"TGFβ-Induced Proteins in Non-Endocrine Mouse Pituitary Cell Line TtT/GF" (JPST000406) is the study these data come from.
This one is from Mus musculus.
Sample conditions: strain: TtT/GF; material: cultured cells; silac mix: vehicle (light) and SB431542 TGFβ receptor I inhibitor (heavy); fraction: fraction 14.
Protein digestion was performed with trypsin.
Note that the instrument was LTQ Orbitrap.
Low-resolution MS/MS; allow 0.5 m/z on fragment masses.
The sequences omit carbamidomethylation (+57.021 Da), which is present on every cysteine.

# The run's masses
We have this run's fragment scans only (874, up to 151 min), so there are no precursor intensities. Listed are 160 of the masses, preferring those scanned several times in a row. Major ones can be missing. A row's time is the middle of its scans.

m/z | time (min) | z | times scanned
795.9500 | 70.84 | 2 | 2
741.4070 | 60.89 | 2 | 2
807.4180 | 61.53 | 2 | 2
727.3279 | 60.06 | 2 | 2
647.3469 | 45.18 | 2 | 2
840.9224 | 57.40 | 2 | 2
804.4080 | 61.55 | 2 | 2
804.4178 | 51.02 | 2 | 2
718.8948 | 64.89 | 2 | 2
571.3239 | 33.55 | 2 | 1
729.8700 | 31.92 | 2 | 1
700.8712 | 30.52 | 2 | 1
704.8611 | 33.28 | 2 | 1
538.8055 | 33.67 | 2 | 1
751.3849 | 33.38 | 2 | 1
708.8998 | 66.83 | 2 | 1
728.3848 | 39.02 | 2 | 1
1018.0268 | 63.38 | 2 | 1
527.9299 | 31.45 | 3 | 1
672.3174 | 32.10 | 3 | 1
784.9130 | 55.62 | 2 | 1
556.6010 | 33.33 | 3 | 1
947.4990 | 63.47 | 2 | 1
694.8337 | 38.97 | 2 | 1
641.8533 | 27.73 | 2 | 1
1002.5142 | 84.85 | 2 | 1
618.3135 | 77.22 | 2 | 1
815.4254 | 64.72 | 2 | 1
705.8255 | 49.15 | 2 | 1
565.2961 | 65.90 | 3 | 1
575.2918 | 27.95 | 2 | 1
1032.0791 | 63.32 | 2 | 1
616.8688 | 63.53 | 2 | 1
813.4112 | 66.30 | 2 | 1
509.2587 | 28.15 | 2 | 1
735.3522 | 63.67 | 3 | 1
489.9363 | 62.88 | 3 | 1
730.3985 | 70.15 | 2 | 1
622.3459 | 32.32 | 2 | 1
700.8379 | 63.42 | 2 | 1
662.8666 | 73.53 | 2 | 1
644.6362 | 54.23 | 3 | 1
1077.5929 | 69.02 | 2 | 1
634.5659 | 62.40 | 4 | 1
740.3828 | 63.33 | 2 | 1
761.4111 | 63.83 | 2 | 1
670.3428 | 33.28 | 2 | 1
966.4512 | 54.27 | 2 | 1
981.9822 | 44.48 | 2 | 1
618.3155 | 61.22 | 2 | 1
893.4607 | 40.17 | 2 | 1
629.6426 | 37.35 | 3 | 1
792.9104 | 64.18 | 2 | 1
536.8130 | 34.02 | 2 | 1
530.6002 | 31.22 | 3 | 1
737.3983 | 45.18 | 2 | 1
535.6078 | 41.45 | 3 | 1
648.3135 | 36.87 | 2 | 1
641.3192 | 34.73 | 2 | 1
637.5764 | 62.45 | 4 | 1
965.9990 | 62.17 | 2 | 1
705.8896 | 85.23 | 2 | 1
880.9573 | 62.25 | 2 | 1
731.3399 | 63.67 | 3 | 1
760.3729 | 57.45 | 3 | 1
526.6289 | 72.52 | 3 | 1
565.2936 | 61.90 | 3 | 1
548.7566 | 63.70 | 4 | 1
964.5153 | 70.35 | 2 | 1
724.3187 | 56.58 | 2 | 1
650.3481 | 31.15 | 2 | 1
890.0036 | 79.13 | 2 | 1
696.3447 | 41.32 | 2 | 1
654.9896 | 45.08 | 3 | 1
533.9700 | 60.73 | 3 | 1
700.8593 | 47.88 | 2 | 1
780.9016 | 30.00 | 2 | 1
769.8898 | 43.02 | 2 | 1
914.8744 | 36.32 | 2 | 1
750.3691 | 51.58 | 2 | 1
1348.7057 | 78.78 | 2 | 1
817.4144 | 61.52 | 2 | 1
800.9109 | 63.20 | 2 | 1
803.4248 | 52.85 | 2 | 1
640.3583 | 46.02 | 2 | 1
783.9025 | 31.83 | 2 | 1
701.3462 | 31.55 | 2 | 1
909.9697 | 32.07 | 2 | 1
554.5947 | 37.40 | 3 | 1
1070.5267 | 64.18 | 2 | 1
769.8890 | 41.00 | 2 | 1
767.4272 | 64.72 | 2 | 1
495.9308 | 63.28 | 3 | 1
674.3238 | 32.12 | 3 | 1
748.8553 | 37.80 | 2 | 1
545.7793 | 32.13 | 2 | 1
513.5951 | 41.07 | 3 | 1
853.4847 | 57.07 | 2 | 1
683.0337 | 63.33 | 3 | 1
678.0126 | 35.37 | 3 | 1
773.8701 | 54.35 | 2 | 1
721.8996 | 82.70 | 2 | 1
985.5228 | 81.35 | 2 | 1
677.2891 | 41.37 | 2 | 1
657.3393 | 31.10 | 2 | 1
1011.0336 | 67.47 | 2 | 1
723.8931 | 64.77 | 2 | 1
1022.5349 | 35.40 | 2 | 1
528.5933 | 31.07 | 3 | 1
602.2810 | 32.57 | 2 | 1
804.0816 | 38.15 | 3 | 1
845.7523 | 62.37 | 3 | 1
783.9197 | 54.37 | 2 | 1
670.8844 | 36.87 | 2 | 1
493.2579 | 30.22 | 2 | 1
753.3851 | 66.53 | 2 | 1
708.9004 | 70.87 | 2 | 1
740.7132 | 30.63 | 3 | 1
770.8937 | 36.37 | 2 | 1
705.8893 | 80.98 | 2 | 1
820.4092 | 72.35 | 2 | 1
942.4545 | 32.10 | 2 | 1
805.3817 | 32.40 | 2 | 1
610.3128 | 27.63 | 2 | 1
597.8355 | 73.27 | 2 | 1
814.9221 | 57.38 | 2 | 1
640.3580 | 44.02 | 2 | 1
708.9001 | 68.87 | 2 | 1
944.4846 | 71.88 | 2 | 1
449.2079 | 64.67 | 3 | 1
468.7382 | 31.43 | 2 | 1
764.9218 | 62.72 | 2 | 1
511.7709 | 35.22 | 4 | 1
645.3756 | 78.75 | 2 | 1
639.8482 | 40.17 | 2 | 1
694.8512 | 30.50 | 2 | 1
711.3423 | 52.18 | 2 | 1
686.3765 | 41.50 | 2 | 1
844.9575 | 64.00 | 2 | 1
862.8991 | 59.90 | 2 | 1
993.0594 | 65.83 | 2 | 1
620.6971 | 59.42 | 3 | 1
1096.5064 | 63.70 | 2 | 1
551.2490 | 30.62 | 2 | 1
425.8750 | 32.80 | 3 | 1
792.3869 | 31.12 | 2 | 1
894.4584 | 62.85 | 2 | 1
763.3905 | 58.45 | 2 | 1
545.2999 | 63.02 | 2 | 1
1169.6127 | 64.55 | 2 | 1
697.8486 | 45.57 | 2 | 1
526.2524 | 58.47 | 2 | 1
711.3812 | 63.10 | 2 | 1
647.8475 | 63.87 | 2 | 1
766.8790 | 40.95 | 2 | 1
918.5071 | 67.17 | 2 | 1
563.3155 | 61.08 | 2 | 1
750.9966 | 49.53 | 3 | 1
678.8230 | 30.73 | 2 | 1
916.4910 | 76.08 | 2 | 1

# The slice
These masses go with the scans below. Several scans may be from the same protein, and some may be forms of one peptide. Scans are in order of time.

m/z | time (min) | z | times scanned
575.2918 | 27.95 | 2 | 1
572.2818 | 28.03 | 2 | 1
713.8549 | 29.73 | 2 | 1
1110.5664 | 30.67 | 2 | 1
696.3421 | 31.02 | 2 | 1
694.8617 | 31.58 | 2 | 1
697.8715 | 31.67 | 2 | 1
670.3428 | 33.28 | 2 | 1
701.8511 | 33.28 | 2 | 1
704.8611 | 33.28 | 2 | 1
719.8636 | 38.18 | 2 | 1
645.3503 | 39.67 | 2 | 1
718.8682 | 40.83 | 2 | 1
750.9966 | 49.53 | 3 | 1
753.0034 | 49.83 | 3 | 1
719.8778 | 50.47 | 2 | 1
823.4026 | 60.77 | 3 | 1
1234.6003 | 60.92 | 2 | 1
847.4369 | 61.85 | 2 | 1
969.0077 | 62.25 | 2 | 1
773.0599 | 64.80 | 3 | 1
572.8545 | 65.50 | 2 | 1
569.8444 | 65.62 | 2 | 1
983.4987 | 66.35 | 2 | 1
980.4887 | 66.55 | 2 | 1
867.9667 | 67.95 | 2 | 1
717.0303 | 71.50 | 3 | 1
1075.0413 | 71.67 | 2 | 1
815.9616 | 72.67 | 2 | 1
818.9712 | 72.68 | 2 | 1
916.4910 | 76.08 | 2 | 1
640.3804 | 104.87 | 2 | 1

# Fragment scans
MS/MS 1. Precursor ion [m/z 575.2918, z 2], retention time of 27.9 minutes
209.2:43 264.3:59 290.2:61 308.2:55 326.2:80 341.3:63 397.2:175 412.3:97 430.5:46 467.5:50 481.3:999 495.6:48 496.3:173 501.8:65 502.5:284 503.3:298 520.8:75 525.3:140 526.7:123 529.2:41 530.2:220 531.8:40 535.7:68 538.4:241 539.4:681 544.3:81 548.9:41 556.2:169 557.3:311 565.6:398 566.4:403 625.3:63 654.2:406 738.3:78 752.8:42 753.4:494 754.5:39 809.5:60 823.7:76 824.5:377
Peaks accounted for:
y2: 341.3
y3: 412.3
y4: 525.3
y5: 654.2
y6: 753.4
y7: 824.5
y8^2: 481.3
y9^2: 531.8
b3: 326.2
b4: 397.2
b5: 496.3
b6: 625.3
b7: 738.3
b8: 809.5
b3-H2O: 308.2
parent-H2O^2: 566.4
y6+i: 754.5
Leading candidate: STHAVELACR[Label:13C(6)] [very strong, 99%]
From: Ataxin-10 (Atxn10, P28658)

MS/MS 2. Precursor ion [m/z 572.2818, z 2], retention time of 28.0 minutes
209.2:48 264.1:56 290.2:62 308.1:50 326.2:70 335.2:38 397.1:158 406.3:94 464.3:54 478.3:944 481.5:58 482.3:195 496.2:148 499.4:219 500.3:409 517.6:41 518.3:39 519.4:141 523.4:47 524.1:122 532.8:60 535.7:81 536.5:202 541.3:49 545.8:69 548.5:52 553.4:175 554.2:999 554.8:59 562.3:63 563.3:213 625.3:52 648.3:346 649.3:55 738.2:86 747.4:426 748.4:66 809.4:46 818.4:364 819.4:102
Compared with scan 1, the neutral mass is about 6.02 Da lighter. The peaks in common include scan 1's b3, b4, b5, b6, b7 and b8. Shifted by that mass: scan 1's y2 to 335.2, y3 to 406.3, y4 to 519.4, y5 to 648.3, y6 to 747.4.
Peaks accounted for:
y2: 335.2
y3: 406.3
y4: 519.4
y5: 648.3
y6: 747.4
y7: 818.4
y8^2: 478.3
b3: 326.2
b4: 397.1
b5: 496.2
b6: 625.3
b7: 738.2
b8: 809.4
b3-H2O: 308.1
parent-H2O^2: 563.3
y5+i: 649.3
y6+i: 748.4
y7+i: 819.4
Leading candidate: STHAVELACR [very strong, 99%]
From: Ataxin-10 (Atxn10, P28658)

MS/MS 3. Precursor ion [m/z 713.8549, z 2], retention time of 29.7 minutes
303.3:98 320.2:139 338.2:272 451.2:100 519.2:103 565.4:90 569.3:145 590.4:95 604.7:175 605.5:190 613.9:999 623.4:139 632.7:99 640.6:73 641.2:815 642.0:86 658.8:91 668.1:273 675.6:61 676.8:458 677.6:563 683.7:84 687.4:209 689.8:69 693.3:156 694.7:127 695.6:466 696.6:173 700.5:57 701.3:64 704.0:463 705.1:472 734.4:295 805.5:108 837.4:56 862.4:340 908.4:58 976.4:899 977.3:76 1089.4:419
Peaks accounted for:
y2: 303.3
y4: 519.2
y5: 590.4
y7: 734.4
y8: 805.5
y9: 862.4
y10: 976.4
y11: 1089.4
y12^2: 613.9
b3: 338.2
b4: 451.2
b5: 565.4
b7: 693.3
b9: 837.4
b10: 908.4
y12-H2O^2: 604.7
b3-H2O: 320.2
parent-H2O^2: 705.1
y10+i: 977.3
Leading candidate: SLHINGAGSASEQR [very strong, 99%]
From: Serine/threonine-protein kinase 10 (Stk10, O55098)

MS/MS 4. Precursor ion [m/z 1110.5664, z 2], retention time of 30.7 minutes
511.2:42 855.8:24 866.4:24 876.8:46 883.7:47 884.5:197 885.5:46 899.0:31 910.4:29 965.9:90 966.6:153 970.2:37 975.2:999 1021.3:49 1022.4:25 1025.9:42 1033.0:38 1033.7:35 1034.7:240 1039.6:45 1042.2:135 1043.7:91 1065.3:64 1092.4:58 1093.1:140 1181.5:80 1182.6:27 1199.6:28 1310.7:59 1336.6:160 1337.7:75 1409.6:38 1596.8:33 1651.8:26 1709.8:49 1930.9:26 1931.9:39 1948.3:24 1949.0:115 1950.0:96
Peaks accounted for:
y4: 511.2
y7: 884.5
y9: 1181.5
y10: 1310.7
y11: 1409.6
y13: 1651.8
y14^2: 876.8
y16: 1949.0
y16^2: 975.2
y17^2: 1042.2
b8: 910.4
b9: 1039.6
b10: 1199.6
b11: 1336.6
b13: 1596.8
b14: 1709.8
b17^2: 1034.7
y7-H2O: 866.4
y16-H2O: 1930.9
y16-NH3: 1931.9
y16-H2O^2: 965.9
y17-H2O^2: 1033.0
y7+i: 885.5
b11+i: 1337.7
y16+i: 1950.0
Leading candidate: HK[Label:13C(6)]PVTNQVECHPYLTQEK[Label:13C(6)] [very strong, 99%]
From: Aldose reductase-related protein 2 (Akr1b8, P45377)

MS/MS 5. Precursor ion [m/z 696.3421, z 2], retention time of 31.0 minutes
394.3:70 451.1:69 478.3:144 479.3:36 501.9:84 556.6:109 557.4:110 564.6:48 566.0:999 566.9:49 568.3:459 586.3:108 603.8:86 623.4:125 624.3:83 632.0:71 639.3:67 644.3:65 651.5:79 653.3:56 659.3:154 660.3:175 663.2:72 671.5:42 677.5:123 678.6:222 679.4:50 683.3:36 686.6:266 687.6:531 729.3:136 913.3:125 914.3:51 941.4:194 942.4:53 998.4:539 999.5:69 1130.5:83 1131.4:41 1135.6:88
Peaks accounted for:
y7: 729.3
y9: 941.4
y10: 998.4
y11: 1135.6
y11^2: 568.3
y12^2: 603.8
y13^2: 639.3
b4: 394.3
b5: 451.1
b7: 663.2
parent-H2O^2: 687.6
y9+i: 942.4
y10+i: 999.5
Leading candidate: NAAHGPDTFASAAR[Label:13C(6)] [strong, 90%]
From: Nucleoside diphosphate kinase homolog 7 (Nme7, Q9QXL8)

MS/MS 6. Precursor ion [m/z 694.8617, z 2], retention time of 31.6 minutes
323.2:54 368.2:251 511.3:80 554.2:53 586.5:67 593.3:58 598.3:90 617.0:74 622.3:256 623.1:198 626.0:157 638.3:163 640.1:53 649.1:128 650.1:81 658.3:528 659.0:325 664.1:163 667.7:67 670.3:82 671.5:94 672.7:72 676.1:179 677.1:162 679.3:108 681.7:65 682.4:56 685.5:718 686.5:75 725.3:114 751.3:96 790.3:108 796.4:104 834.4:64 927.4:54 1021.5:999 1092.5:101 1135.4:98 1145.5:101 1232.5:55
Peaks accounted for:
y6: 638.3
y7: 725.3
y8: 796.4
y11: 1021.5
y11^2: 511.3
y12: 1092.5
b5: 368.2
b8: 593.3
b10: 751.3
b14: 1145.5
b12-H2O: 927.4
parent-H2O^2: 685.5
Leading candidate: GPAAAPGAASPPAEPK [strong, 90%]
From: Ubiquilin-2 (Ubqln2, Q9QZM0)

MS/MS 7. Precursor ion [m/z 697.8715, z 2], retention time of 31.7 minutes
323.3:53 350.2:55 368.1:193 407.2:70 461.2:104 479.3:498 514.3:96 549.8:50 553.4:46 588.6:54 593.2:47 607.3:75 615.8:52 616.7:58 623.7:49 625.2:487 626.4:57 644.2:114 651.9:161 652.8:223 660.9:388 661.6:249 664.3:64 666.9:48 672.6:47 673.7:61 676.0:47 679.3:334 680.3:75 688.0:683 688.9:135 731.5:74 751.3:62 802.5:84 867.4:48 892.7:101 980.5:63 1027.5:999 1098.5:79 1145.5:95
Relative to scan 6, this peptide measures about 6.02 Da heavier. Shared peaks include scan 6's b5, b8, b10 and b14. Moved by the same mass, divided by the ion's charge: scan 6's y6 to 644.2, y7 to 731.5, y8 to 802.5, y11 to 1027.5, y11^2 to 514.3.
Peaks accounted for:
y6: 644.2
y7: 731.5
y8: 802.5
y11: 1027.5
y11^2: 514.3
y12: 1098.5
y12^2: 549.8
b5: 368.1
b8: 593.2
b9: 664.3
b10: 751.3
b14: 1145.5
b5-H2O: 350.2
Leading candidate: GPAAAPGAASPPAEPK[Label:13C(6)] [strong, 85%]
From: Ubiquilin-2 (Ubqln2, Q9QZM0)

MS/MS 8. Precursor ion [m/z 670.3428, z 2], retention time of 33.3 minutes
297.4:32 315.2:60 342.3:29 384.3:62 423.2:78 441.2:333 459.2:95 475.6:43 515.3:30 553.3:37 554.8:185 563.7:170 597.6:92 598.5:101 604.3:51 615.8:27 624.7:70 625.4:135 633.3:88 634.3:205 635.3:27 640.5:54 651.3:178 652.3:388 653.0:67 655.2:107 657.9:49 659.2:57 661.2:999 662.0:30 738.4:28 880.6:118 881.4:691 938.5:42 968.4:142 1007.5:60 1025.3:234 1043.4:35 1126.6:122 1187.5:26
Peaks accounted for:
y4: 384.3
y7: 655.2
y9: 881.4
y10: 968.4
y11: 1025.3
y12: 1126.6
y12^2: 563.7
b4: 315.2
b6: 459.2
b12: 1043.4
b14: 1187.5
y11-H2O: 1007.5
y12-H2O^2: 554.8
y13-H2O^2: 604.3
b9-H2O: 738.4
b11-H2O: 938.5
b6-H2O or y9^2: 441.2
parent-H2O^2: 661.2
Leading candidate: GGVTGSPEASISGSK[Label:13C(6)] [very strong, 99%]
From: AHNAK nucleoprotein (Ahnak, E9Q616)

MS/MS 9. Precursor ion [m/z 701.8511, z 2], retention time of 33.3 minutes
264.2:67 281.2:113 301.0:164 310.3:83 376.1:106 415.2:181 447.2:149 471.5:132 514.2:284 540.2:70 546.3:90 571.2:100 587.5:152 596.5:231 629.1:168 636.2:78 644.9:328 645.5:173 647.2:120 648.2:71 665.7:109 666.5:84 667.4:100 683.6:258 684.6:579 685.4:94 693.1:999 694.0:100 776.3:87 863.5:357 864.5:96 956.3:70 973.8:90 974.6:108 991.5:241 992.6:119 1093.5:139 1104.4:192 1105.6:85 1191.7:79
Peaks accounted for:
y3: 447.2
y4: 546.3
y5: 647.2
y6: 776.3
y7: 863.5
y8: 991.5
y9: 1104.4
y10: 1191.7
y10^2: 596.5
y11^2: 644.9
b5: 540.2
b9: 956.3
b10: 1093.5
b3-H2O: 281.2
parent-H2O^2: 693.1
y7+i: 864.5
y8+i: 992.6
y9+i: 1105.6
Leading candidate: NPSLQSETVHYK [very strong, 99%]
From: E3 ubiquitin-protein ligase MGRN1 (Mgrn1, Q9D074)

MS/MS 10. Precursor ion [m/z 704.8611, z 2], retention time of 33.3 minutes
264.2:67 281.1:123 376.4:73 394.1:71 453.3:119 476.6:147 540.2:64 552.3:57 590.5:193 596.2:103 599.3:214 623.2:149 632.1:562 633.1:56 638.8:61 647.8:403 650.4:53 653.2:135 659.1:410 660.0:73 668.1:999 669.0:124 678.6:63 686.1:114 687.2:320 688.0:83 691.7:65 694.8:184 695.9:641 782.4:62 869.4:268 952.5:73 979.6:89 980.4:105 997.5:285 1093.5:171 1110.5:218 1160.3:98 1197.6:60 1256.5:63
Relative to scan 9, the neutral mass is about 6.02 Da heavier. The peaks in common include that scan's b5 and b10. Shifted by that mass: that scan's y3 to 453.3, y4 to 552.3, y5 to 653.2, y6 to 782.4, y7 to 869.4.
Peaks accounted for:
y3: 453.3
y4: 552.3
y5: 653.2
y6: 782.4
y7: 869.4
y8: 997.5
y9: 1110.5
y10: 1197.6
y11^2: 647.8
b5: 540.2
b10: 1093.5
b11: 1256.5
y8-NH3: 980.4
y10-H2O^2: 590.5
y11-H2O^2: 638.8
b3-H2O: 281.1
b4-H2O: 394.1
y10^2 or a6: 599.3
parent-H2O^2: 695.9
Leading candidate: NPSLQSETVHYK[Label:13C(6)] [very strong, 99%]
From: E3 ubiquitin-protein ligase MGRN1 (Mgrn1, Q9D074)

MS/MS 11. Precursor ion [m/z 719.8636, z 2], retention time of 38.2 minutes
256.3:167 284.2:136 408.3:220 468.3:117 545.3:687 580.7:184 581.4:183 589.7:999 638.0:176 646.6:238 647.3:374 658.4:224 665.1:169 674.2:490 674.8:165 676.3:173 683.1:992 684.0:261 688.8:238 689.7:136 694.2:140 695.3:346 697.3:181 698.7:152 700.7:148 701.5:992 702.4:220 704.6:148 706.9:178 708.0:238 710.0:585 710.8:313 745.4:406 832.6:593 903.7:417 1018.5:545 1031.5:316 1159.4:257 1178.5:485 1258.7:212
Peaks accounted for:
y3: 408.3
y4: 545.3
y5: 658.4
y6: 745.4
y7: 832.6
y8: 903.7
y9: 1018.5
y10: 1178.5
y10^2: 589.7
y11^2: 646.6
b6: 694.2
b9: 1031.5
b10: 1159.4
b11: 1258.7
b6-H2O: 676.3
Leading candidate: FICDASSLHQVR[Label:13C(6)] [very strong, 99%]
From: Translational activator of cytochrome c oxidase 1 (Taco1, Q8K0Z7)

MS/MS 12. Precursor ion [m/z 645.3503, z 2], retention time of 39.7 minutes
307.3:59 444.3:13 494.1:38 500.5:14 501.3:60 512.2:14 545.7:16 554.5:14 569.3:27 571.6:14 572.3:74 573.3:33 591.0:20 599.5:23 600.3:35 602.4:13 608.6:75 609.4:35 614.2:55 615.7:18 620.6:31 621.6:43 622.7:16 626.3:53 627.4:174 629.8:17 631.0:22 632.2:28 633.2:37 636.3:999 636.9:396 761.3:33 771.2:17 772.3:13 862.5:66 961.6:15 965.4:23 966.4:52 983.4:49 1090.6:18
Peaks accounted for:
y3: 307.3
y6: 614.2
y8: 862.5
b9: 983.4
b9-H2O: 965.4
b9-NH3: 966.4
parent-H2O^2: 636.3
Leading candidate: QAEVTFLGHPGK[Label:13C(6)] [very strong, 99%]
From: Nidogen-1 (Nid1, P10493)

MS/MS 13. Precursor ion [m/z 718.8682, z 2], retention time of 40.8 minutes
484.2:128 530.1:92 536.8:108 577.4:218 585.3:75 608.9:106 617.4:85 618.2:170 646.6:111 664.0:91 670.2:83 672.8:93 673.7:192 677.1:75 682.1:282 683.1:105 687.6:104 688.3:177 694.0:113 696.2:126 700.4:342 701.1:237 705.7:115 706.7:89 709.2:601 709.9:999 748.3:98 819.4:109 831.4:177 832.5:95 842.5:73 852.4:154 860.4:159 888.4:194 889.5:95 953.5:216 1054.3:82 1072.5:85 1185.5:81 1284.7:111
Peaks accounted for:
y5: 577.4
y8: 953.5
b5: 484.2
b6: 585.3
b8: 860.4
b10: 1072.5
b11: 1185.5
b12: 1284.7
b8-H2O: 842.5
b10^2 or y9-H2O^2: 536.8
parent-H2O^2: 709.9
Leading candidate: MASGHTFQPDLVK[Label:13C(6)] [very strong, 99%]
From: Acetoacetyl-CoA synthetase (Aacs, Q9D2R0)

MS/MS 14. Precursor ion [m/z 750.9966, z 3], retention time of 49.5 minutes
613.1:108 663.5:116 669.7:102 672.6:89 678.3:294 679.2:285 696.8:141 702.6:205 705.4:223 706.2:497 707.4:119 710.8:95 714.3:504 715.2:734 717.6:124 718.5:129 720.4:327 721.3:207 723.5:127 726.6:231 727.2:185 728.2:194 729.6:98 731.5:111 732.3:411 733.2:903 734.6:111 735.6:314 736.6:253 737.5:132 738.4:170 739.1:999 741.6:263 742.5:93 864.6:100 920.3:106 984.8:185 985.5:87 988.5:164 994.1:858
Peaks accounted for:
y6: 678.3
y7: 735.6
y19^2: 994.1
b19^2: 988.5
Leading candidate: TYFSCTSAHTSTGDGTAMVTR [strong, 90%]
From: Succinate dehydrogenase [ubiquinone] flavoprotein subunit, mitochondrial (Sdha, Q8K2B3)

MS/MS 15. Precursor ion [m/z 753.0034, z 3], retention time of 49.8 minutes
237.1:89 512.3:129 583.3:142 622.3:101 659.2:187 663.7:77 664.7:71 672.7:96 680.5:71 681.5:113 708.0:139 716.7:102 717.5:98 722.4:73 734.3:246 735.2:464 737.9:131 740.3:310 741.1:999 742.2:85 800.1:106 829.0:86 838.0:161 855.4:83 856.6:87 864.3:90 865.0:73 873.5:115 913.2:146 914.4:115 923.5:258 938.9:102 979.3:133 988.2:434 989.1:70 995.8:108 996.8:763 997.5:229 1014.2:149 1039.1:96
Compared with scan 14, the neutral mass is about 6.02 Da heavier. Recurring here: scan 14's b19^2. Shifted by that mass, divided by the ion's charge: that scan's y7 to 741.1, y19^2 to 996.8.
Peaks accounted for:
y4: 512.3
y5: 583.3
y7: 741.1
y9: 913.2
y10: 1014.2
y16^2: 800.1
y18^2: 923.5
y19^2: 996.8
b5: 659.2
b11^2: 622.3
b12^2: 672.7
b16^2: 838.0
b17^2: 873.5
b18^2: 938.9
b19^2: 988.2
b20^2: 1039.1
y15-H2O^2: 740.3
b12-H2O^2: 663.7
b17-H2O^2: 864.3
b19-H2O^2: 979.3
a2: 237.1
b16-H2O^2 or b7-H2O: 829.0
Leading candidate: TYFSCTSAHTSTGDGTAMVTR[Label:13C(6)] [very strong, 99%]
From: Succinate dehydrogenase [ubiquinone] flavoprotein subunit, mitochondrial (Sdha, Q8K2B3)

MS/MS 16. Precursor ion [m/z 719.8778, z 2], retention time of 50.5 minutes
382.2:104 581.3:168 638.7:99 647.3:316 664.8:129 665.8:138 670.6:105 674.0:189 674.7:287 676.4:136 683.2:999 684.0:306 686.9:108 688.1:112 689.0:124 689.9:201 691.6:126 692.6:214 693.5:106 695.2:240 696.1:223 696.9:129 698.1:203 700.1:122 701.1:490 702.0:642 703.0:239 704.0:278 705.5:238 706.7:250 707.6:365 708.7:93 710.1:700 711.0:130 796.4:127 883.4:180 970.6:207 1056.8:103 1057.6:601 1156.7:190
Peaks accounted for:
y6: 683.2
y7: 796.4
y8: 883.4
y9: 970.6
y10: 1057.6
y11: 1156.7
y13^2: 691.6
b4: 382.2
Leading candidate: GPQVSSSLNLDTSK[Label:13C(6)] [very strong, 99%]
From: AHNAK nucleoprotein (Ahnak, E9Q616)

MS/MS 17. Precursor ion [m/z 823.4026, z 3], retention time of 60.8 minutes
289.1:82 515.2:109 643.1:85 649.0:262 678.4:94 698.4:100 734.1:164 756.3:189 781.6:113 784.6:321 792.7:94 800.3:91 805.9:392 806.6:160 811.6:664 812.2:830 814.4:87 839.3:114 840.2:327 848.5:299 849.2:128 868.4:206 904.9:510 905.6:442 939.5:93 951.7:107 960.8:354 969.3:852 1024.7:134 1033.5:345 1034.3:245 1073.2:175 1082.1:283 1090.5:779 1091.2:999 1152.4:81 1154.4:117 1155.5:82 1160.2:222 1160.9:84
Peaks accounted for:
y6: 781.6
y7: 868.4
y8: 939.5
y11^2: 649.0
y12^2: 698.4
y13^2: 734.1
y14^2: 784.6
y15^2: 848.5
y16^2: 904.9
y17^2: 969.3
y18^2: 1033.5
y19^2: 1090.5
b2: 289.1
y18-H2O^2: 1024.7
b4-NH3: 515.2
b5-NH3: 643.1
b6-NH3 or b13-H2O^2: 756.3
y20^2 or b10-H2O: 1154.4
Leading candidate: CQNEQLQTAVTQQASQIQQHK [very strong, 99%]
From: General vesicular transport factor p115 (Uso1, Q9Z1Z0)

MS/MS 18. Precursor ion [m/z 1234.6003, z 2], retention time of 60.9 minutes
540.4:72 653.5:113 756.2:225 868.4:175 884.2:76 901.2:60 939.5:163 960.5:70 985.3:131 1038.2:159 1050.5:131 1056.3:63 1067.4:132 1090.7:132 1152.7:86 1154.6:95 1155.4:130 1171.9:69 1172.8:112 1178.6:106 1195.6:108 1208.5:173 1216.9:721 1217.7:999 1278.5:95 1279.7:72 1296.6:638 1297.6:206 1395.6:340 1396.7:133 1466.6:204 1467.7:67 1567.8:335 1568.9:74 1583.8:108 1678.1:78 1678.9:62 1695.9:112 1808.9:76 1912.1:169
Same neutral mass as scan 17, at another charge and at about the same time. The peaks in common include scan 17's y7, y8 and y19^2.
Peaks accounted for:
y4: 540.4
y5: 653.5
y7: 868.4
y8: 939.5
y9: 1067.4
y10: 1195.6
y11: 1296.6
y12: 1395.6
y13: 1466.6
y14: 1567.8
y15: 1695.9
y16: 1808.9
y19^2: 1090.7
b7: 901.2
y9-NH3: 1050.5
y10-NH3: 1178.6
y11-H2O: 1278.5
b6-NH3: 756.2
b7-NH3: 884.2
b8-NH3: 985.3
b9-NH3: 1056.3
b10-NH3: 1155.4
b14-NH3: 1583.8
b10-H2O or y20^2: 1154.6
y11+i: 1297.6
y12+i: 1396.7
y13+i: 1467.7
y14+i: 1568.9
Leading candidate: CQNEQLQTAVTQQASQIQQHK [very strong, 99%]
From: General vesicular transport factor p115 (Uso1, Q9Z1Z0)

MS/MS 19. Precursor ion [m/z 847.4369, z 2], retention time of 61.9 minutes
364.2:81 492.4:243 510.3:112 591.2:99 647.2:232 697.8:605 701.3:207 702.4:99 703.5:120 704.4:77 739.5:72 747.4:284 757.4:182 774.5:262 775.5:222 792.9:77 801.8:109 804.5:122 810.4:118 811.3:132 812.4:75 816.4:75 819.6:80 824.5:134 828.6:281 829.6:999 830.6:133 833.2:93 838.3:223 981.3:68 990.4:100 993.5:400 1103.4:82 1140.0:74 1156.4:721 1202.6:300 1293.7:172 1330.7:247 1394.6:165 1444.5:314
Peaks accounted for:
y3: 364.2
y5: 492.4
y6: 591.2
y9: 993.5
y10: 1156.4
y11: 1293.7
y11^2: 647.2
y12: 1394.6
y12^2: 697.8
y13^2: 747.4
b6: 701.3
b8: 990.4
b9: 1103.4
b10: 1202.6
b12: 1330.7
b13: 1444.5
y8-NH3: 816.4
a5: 510.3
parent-H2O^2: 838.3
b6+i: 702.4
Leading candidate: SLVTHYCELVGANPK[Label:13C(6)] [very strong, 99%]
From: N-terminal kinase-like protein (Scyl1, Q9EQC5)

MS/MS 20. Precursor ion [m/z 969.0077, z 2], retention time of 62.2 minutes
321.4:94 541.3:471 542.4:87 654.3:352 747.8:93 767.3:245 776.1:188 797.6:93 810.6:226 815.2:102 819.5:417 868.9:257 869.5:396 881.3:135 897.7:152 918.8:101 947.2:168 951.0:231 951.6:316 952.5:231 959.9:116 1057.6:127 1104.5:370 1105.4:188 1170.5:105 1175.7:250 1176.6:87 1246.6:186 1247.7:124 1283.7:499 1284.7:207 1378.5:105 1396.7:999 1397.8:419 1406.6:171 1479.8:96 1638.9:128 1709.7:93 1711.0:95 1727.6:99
Peaks accounted for:
y5: 541.3
y6: 654.3
y7: 767.3
y10: 1104.5
y11: 1175.7
y12: 1246.6
y13: 1406.6
y14^2: 747.8
y15^2: 776.1
y16^2: 819.5
y17^2: 868.9
y18^2: 918.8
b11: 1057.6
b12: 1170.5
b13: 1283.7
b14: 1396.7
b17: 1727.6
y16-H2O^2: 810.6
b9-H2O: 815.2
b14-H2O: 1378.5
b15-H2O: 1479.8
b17-H2O: 1709.7
parent-H2O^2: 959.9
y5+i: 542.4
y10+i: 1105.4
y11+i: 1176.6
y12+i: 1247.7
b13+i: 1284.7
b14+i: 1397.8
Leading candidate: TVVSGSCAAHSLLITTEGK[Label:13C(6)] [very strong, 99%]
From: Protein RCC2 (Rcc2, Q8BK67)

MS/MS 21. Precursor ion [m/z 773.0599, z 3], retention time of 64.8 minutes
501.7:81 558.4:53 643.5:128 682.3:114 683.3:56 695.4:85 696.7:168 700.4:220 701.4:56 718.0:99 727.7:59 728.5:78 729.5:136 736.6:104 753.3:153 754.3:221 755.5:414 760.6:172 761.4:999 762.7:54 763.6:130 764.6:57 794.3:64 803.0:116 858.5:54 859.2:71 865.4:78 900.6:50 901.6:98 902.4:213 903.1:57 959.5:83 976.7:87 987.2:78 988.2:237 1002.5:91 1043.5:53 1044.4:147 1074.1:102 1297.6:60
Peaks accounted for:
y6: 695.4
y7: 794.3
y8: 865.4
y9: 1002.5
y9^2: 501.7
y10^2: 558.4
y12^2: 643.5
y16^2: 859.2
y18^2: 959.5
y19^2: 988.2
y20^2: 1044.4
b7: 761.4
b15^2: 762.7
b14-H2O^2: 718.0
b16-H2O^2: 803.0
b21-H2O^2: 1074.1
y17^2 or b9-NH3: 902.4
Leading candidate: QTIGNSCGTIGLIHAVANNQDK[Label:13C(6)] [very strong, 99%]
From: Ubiquitin carboxyl-terminal hydrolase isozyme L1 (Uchl1, Q9R0P9)

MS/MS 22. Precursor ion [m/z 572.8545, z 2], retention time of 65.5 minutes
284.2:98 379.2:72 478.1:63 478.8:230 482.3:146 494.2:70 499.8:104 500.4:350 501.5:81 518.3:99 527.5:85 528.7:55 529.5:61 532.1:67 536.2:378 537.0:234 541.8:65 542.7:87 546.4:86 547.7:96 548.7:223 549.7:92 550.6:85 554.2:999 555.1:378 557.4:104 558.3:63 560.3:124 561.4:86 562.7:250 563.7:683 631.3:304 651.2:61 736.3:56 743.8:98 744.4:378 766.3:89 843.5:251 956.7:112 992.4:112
Peaks accounted for:
y3: 379.2
y4: 494.2
y5: 631.3
y6: 744.4
y7: 843.5
y8: 956.7
y8^2: 478.8
y9^2: 529.5
b6: 651.2
b7: 766.3
b9: 992.4
b3-H2O: 284.2
parent-H2O^2: 563.7
Leading candidate: STLVLHDLLK[Label:13C(6)] [very strong, 99%]
From: Active breakpoint cluster region-related protein (Abr, Q5SSL4) (or a close relative)

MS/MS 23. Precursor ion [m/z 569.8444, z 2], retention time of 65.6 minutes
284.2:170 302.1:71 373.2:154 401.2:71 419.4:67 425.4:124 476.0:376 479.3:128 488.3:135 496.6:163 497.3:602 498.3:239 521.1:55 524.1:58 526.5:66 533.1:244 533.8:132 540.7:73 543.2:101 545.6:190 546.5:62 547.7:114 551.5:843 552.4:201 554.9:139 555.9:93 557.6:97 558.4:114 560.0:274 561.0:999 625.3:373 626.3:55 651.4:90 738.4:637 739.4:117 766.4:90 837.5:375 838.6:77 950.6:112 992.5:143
Against scan 22, this peptide measures about 6.02 Da lighter. Shared peaks include scan 22's b6, b7 and b9. Moved by the same mass: scan 22's y3 to 373.2, y4 to 488.3, y5 to 625.3, y6 to 738.4, y7 to 837.5.
Peaks accounted for:
y3: 373.2
y4: 488.3
y5: 625.3
y6: 738.4
y7: 837.5
y7^2: 419.4
y8: 950.6
y8^2: 476.0
y9^2: 526.5
b3: 302.1
b4: 401.2
b6: 651.4
b7: 766.4
b9: 992.5
b3-H2O: 284.2
parent-H2O^2: 561.0
y5+i: 626.3
y6+i: 739.4
y7+i: 838.6
Leading candidate: STLVLHDLLK [very strong, 99%]
From: Active breakpoint cluster region-related protein (Abr, Q5SSL4) (or a close relative)

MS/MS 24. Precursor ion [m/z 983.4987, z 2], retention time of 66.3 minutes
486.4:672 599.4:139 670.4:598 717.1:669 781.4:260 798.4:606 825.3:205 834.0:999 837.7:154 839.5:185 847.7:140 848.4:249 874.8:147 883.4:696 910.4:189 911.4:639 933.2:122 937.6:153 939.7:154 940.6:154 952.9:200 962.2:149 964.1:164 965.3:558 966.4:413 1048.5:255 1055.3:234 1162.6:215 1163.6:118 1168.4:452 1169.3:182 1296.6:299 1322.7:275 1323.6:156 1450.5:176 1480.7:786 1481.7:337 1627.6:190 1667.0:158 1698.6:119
Peaks accounted for:
y4: 486.4
y5: 599.4
y6: 670.4
y7: 798.4
y8: 911.4
y9: 1048.5
y10: 1162.6
y11: 1322.7
y12: 1450.5
y14^2: 834.0
y15^2: 883.4
y16^2: 933.2
b9: 1055.3
b10: 1168.4
b11: 1296.6
b13: 1480.7
b14: 1627.6
b15: 1698.6
y7-NH3 or y13-H2O^2: 781.4
y10+i: 1163.6
b10+i: 1169.3
y11+i: 1323.6
b13+i: 1481.7
Leading candidate: TVVSEQCNHLQAIFASR[Label:13C(6)] [very strong, 99%]
From: Glypican-4 (Gpc4, P51655)

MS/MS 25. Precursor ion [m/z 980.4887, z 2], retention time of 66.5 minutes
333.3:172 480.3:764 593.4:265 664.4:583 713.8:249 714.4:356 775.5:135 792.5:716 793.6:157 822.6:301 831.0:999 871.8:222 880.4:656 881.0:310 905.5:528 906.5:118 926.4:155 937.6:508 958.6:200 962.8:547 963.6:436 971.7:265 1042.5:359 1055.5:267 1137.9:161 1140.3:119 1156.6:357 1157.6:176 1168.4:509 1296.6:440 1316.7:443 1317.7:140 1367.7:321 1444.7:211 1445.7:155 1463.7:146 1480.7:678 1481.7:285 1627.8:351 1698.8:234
Against scan 24, the neutral mass is about 6.02 Da lighter. Shared peaks include scan 24's b9, b10, b11, b13, b14 and b15. Shifted by that mass: that scan's y4 to 480.3, y5 to 593.4, y6 to 664.4, y7 to 792.5, y8 to 905.5.
Peaks accounted for:
y3: 333.3
y4: 480.3
y5: 593.4
y6: 664.4
y7: 792.5
y8: 905.5
y9: 1042.5
y10: 1156.6
y11: 1316.7
y12: 1444.7
y14^2: 831.0
y15^2: 880.4
b9: 1055.5
b10: 1168.4
b11: 1296.6
b12: 1367.7
b13: 1480.7
b14: 1627.8
b15: 1698.8
y7-NH3: 775.5
y12-H2O^2: 713.8
b13-NH3: 1463.7
parent-H2O^2: 971.7
y7+i: 793.6
y8+i: 906.5
y10+i: 1157.6
y11+i: 1317.7
y12+i: 1445.7
b13+i: 1481.7
Leading candidate: TVVSEQCNHLQAIFASR [very strong, 99%]
From: Glypican-4 (Gpc4, P51655)

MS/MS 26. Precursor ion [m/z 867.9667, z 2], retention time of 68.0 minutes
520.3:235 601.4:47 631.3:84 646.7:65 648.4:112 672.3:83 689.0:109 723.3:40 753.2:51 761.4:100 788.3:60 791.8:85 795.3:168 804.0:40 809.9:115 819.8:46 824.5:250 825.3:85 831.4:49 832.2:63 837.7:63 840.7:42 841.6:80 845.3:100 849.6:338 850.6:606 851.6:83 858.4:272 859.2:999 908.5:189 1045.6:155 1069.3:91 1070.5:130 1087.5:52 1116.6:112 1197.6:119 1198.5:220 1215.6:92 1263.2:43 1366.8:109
Peaks accounted for:
y5: 520.3
y6: 648.4
y7: 761.4
y8: 908.5
y9: 1045.6
y10: 1116.6
y12^2: 689.0
y14^2: 804.0
b9: 1087.5
b10: 1215.6
y6-NH3: 631.3
b5-H2O: 601.4
b6-H2O: 672.3
b9-NH3: 1070.5
b10-H2O: 1197.6
b10-NH3: 1198.5
b12-NH3: 1366.8
parent-H2O^2: 859.2
Leading candidate: QTELFAHFIQPAAQK[Label:13C(6)] [very strong, 99%]
From: SWI/SNF-related matrix-associated actin-dependent regulator of chromatin subfamily A member 5 (Smarca5, Q91ZW3)

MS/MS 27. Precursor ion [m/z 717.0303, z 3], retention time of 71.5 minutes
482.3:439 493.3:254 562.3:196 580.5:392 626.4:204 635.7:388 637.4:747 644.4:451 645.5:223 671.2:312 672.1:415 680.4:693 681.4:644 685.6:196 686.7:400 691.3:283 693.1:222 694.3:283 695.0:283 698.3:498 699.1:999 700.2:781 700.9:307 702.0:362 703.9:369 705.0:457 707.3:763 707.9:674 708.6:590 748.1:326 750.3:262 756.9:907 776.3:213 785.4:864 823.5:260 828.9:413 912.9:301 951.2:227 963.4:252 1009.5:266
Peaks accounted for:
y5: 493.3
y6: 580.5
y7: 637.4
y8: 750.3
b12^2: 635.7
b14^2: 756.9
b15^2: 785.4
b16^2: 828.9
b18^2: 912.9
b19^2: 963.4
y10-NH3: 1009.5
b13-H2O^2: 691.3
b15-H2O^2: 776.3
b11^2 or y6-H2O: 562.3
Leading candidate: SSNAGHQGVWVFEIGSPATAK[Label:13C(6)] [strong, 90%]
From: Nidogen-1 (Nid1, P10493)

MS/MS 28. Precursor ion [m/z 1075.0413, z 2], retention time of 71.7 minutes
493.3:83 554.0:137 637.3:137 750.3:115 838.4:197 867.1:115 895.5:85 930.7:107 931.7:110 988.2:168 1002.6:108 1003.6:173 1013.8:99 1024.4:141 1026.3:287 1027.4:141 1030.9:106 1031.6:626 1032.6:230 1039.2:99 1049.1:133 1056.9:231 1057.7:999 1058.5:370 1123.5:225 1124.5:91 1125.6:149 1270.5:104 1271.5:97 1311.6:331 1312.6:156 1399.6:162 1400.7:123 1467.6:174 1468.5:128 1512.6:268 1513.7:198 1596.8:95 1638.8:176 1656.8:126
The same neutral mass as scan 27, at another charge and at about the same time. The peaks in common include scan 27's y5, y7 and y8.
Peaks accounted for:
y5: 493.3
y7: 637.3
y8: 750.3
y10: 1026.3
y11: 1125.6
y12: 1311.6
y14: 1467.6
y16^2: 867.1
y17^2: 895.5
y19^2: 988.2
y20^2: 1031.6
b6: 554.0
b9: 838.4
b10: 1024.4
b11: 1123.5
b12: 1270.5
b13: 1399.6
b14: 1512.6
b16: 1656.8
b16-H2O: 1638.8
y10+i: 1027.4
b11+i: 1124.5
b12+i: 1271.5
y12+i: 1312.6
b13+i: 1400.7
y14+i: 1468.5
b14+i: 1513.7
Leading candidate: SSNAGHQGVWVFEIGSPATAK[Label:13C(6)] [very strong, 99%]
From: Nidogen-1 (Nid1, P10493)

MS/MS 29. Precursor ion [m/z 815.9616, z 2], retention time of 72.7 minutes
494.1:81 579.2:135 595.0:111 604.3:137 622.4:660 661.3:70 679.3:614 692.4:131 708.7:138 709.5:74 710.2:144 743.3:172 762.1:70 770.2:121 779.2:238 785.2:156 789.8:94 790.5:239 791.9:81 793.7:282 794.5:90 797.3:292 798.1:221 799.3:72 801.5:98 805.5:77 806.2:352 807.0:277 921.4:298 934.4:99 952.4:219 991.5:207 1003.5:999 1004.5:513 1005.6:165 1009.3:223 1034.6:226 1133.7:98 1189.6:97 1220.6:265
Peaks accounted for:
y6: 622.4
y7: 679.3
y9: 921.4
y10: 1034.6
y11: 1133.7
y12: 1220.6
b7: 710.2
b9: 952.4
y6-H2O: 604.3
y7-H2O: 661.3
b6-H2O: 579.2
b7-H2O: 692.4
b8-H2O: 805.5
b9-H2O: 934.4
b10-H2O: 991.5
Leading candidate: TPLVSVLLEGPPHSGK [strong, 90%]
From: Vesicle-fusing ATPase (Nsf, P46460)

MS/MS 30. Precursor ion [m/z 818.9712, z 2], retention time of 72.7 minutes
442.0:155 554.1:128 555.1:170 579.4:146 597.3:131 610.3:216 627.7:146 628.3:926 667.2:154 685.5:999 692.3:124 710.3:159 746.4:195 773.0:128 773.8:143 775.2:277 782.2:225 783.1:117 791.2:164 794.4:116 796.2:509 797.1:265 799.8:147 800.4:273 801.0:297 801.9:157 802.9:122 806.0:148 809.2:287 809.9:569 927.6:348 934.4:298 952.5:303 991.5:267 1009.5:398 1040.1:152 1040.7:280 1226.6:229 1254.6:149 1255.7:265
Relative to scan 29, this peptide measures about 6.02 Da heavier. Shared peaks include scan 29's b7 and b9. Moved by the same mass: that scan's y6 to 628.3, y7 to 685.5, y9 to 927.6, y10 to 1040.7, y12 to 1226.6.
Peaks accounted for:
y6: 628.3
y7: 685.5
y9: 927.6
y10: 1040.7
y12: 1226.6
b6: 597.3
b7: 710.3
b9: 952.5
b10: 1009.5
y6-H2O: 610.3
b6-H2O: 579.4
b7-H2O: 692.3
b9-H2O: 934.4
b10-H2O: 991.5
parent-H2O^2: 809.9
Leading candidate: TPLVSVLLEGPPHSGK[Label:13C(6)] [strong, 85%]
From: Vesicle-fusing ATPase (Nsf, P46460)

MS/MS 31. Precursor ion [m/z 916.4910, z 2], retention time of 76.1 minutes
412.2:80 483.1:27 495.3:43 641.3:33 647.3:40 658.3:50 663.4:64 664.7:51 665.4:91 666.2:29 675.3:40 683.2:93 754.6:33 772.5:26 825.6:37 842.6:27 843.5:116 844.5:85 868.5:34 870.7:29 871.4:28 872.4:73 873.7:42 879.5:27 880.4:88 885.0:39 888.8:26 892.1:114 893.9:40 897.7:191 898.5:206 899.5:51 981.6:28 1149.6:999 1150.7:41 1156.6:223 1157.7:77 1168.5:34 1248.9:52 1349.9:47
Peaks accounted for:
y5: 641.3
y6: 754.6
y7: 868.5
y8: 981.6
y10: 1149.6
y11: 1248.9
y12: 1349.9
b7: 683.2
y4-H2O: 495.3
b7-H2O: 665.4
b7-H2O+i: 666.2
y10+i: 1150.7
Leading candidate: APGEQTVPALNLQNAFR[Label:13C(6)] [strong, 90%]
From: FACT complex subunit SPT16 (Supt16h, Q920B9)

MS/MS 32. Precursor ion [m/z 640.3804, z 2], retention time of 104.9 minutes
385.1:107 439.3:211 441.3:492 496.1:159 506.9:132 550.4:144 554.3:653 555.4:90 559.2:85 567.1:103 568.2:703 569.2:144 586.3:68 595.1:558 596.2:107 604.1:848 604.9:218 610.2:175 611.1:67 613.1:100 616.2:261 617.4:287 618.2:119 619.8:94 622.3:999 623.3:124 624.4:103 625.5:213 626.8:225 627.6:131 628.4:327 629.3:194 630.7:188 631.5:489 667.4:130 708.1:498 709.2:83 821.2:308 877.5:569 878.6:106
Peaks accounted for:
y3: 441.3
y4: 554.3
y5: 667.4
y7: 877.5
y7^2: 439.3
b5: 613.1
b3-H2O: 385.1
parent-H2O^2: 631.5
y4+i: 555.4
y7+i: 878.6
Leading candidate: ECLPLIIFLR[Label:13C(6)] [very strong, 99%]
From: Small ribosomal subunit protein eS4 (Rps4x, P62702)

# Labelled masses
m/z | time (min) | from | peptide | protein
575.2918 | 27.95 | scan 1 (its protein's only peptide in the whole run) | STHAVELACR[Label:13C(6)] | Atxn10 (rests on one peptide)
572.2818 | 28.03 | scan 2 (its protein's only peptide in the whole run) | STHAVELACR | Atxn10 (rests on one peptide)
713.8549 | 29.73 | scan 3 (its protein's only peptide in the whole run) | SLHINGAGSASEQR | Stk10 (rests on one peptide)
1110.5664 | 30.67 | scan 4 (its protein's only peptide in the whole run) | HK[Label:13C(6)]PVTNQVECHPYLTQEK[Label:13C(6)] | Akr1b8 (rests on one peptide)
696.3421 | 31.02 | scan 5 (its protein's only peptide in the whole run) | NAAHGPDTFASAAR[Label:13C(6)] | Nme7 (rests on one peptide)
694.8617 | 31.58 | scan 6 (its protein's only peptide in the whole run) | GPAAAPGAASPPAEPK | Ubqln2 (rests on one peptide)
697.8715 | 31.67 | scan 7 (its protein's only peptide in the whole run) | GPAAAPGAASPPAEPK[Label:13C(6)] | Ubqln2 (rests on one peptide)
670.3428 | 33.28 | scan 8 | GGVTGSPEASISGSK[Label:13C(6)] | Ahnak
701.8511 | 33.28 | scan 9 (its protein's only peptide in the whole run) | NPSLQSETVHYK | Mgrn1 (rests on one peptide)
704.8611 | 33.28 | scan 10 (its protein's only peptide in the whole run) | NPSLQSETVHYK[Label:13C(6)] | Mgrn1 (rests on one peptide)
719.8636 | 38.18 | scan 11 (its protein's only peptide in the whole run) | FICDASSLHQVR[Label:13C(6)] | Taco1 (rests on one peptide)
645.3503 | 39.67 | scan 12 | QAEVTFLGHPGK[Label:13C(6)] | Nid1
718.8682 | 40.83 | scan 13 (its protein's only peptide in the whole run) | MASGHTFQPDLVK[Label:13C(6)] | Aacs (rests on one peptide)
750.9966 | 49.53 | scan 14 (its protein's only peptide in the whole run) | TYFSCTSAHTSTGDGTAMVTR | Sdha (rests on one peptide)
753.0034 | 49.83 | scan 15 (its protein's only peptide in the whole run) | TYFSCTSAHTSTGDGTAMVTR[Label:13C(6)] | Sdha (rests on one peptide)
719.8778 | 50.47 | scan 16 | GPQVSSSLNLDTSK[Label:13C(6)] | Ahnak
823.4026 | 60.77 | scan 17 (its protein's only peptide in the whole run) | CQNEQLQTAVTQQASQIQQHK | Uso1 (rests on one peptide)
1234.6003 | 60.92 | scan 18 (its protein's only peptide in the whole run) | CQNEQLQTAVTQQASQIQQHK | Uso1 (rests on one peptide)
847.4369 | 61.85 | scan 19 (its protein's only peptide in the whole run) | SLVTHYCELVGANPK[Label:13C(6)] | Scyl1 (rests on one peptide)
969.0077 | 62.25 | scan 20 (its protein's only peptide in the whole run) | TVVSGSCAAHSLLITTEGK[Label:13C(6)] | Rcc2 (rests on one peptide)
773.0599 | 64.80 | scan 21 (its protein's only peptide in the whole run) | QTIGNSCGTIGLIHAVANNQDK[Label:13C(6)] | Uchl1 (rests on one peptide)
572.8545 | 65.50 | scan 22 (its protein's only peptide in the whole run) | STLVLHDLLK[Label:13C(6)] | Abr (or a close relative) (rests on one peptide)
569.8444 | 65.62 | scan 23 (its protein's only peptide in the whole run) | STLVLHDLLK | Abr (or a close relative) (rests on one peptide)
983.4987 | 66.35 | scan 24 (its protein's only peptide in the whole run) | TVVSEQCNHLQAIFASR[Label:13C(6)] | Gpc4 (rests on one peptide)
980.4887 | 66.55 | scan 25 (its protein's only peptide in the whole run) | TVVSEQCNHLQAIFASR | Gpc4 (rests on one peptide)
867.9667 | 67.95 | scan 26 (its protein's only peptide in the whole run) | QTELFAHFIQPAAQK[Label:13C(6)] | Smarca5 (rests on one peptide)
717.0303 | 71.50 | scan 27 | SSNAGHQGVWVFEIGSPATAK[Label:13C(6)] | Nid1
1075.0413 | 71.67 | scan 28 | SSNAGHQGVWVFEIGSPATAK[Label:13C(6)] | Nid1
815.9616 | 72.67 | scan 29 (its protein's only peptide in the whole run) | TPLVSVLLEGPPHSGK | Nsf (rests on one peptide)
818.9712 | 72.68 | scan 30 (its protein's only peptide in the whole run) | TPLVSVLLEGPPHSGK[Label:13C(6)] | Nsf (rests on one peptide)
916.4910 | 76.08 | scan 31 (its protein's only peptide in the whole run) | APGEQTVPALNLQNAFR[Label:13C(6)] | Supt16h (rests on one peptide)
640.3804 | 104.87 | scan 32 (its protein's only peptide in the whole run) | ECLPLIIFLR[Label:13C(6)] | Rps4x (rests on one peptide)

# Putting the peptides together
- Scans 8 and 16: 2 peptides of AHNAK nucleoprotein (Ahnak, E9Q616). These scans cover residues 5372-5385 and 5499-5513 of its 5656 residues.
- Scans 12, 27 and 28: 2 peptides of Nidogen-1 (Nid1, P10493). These scans cover residues 252-272 and 517-528 of its 1245 residues.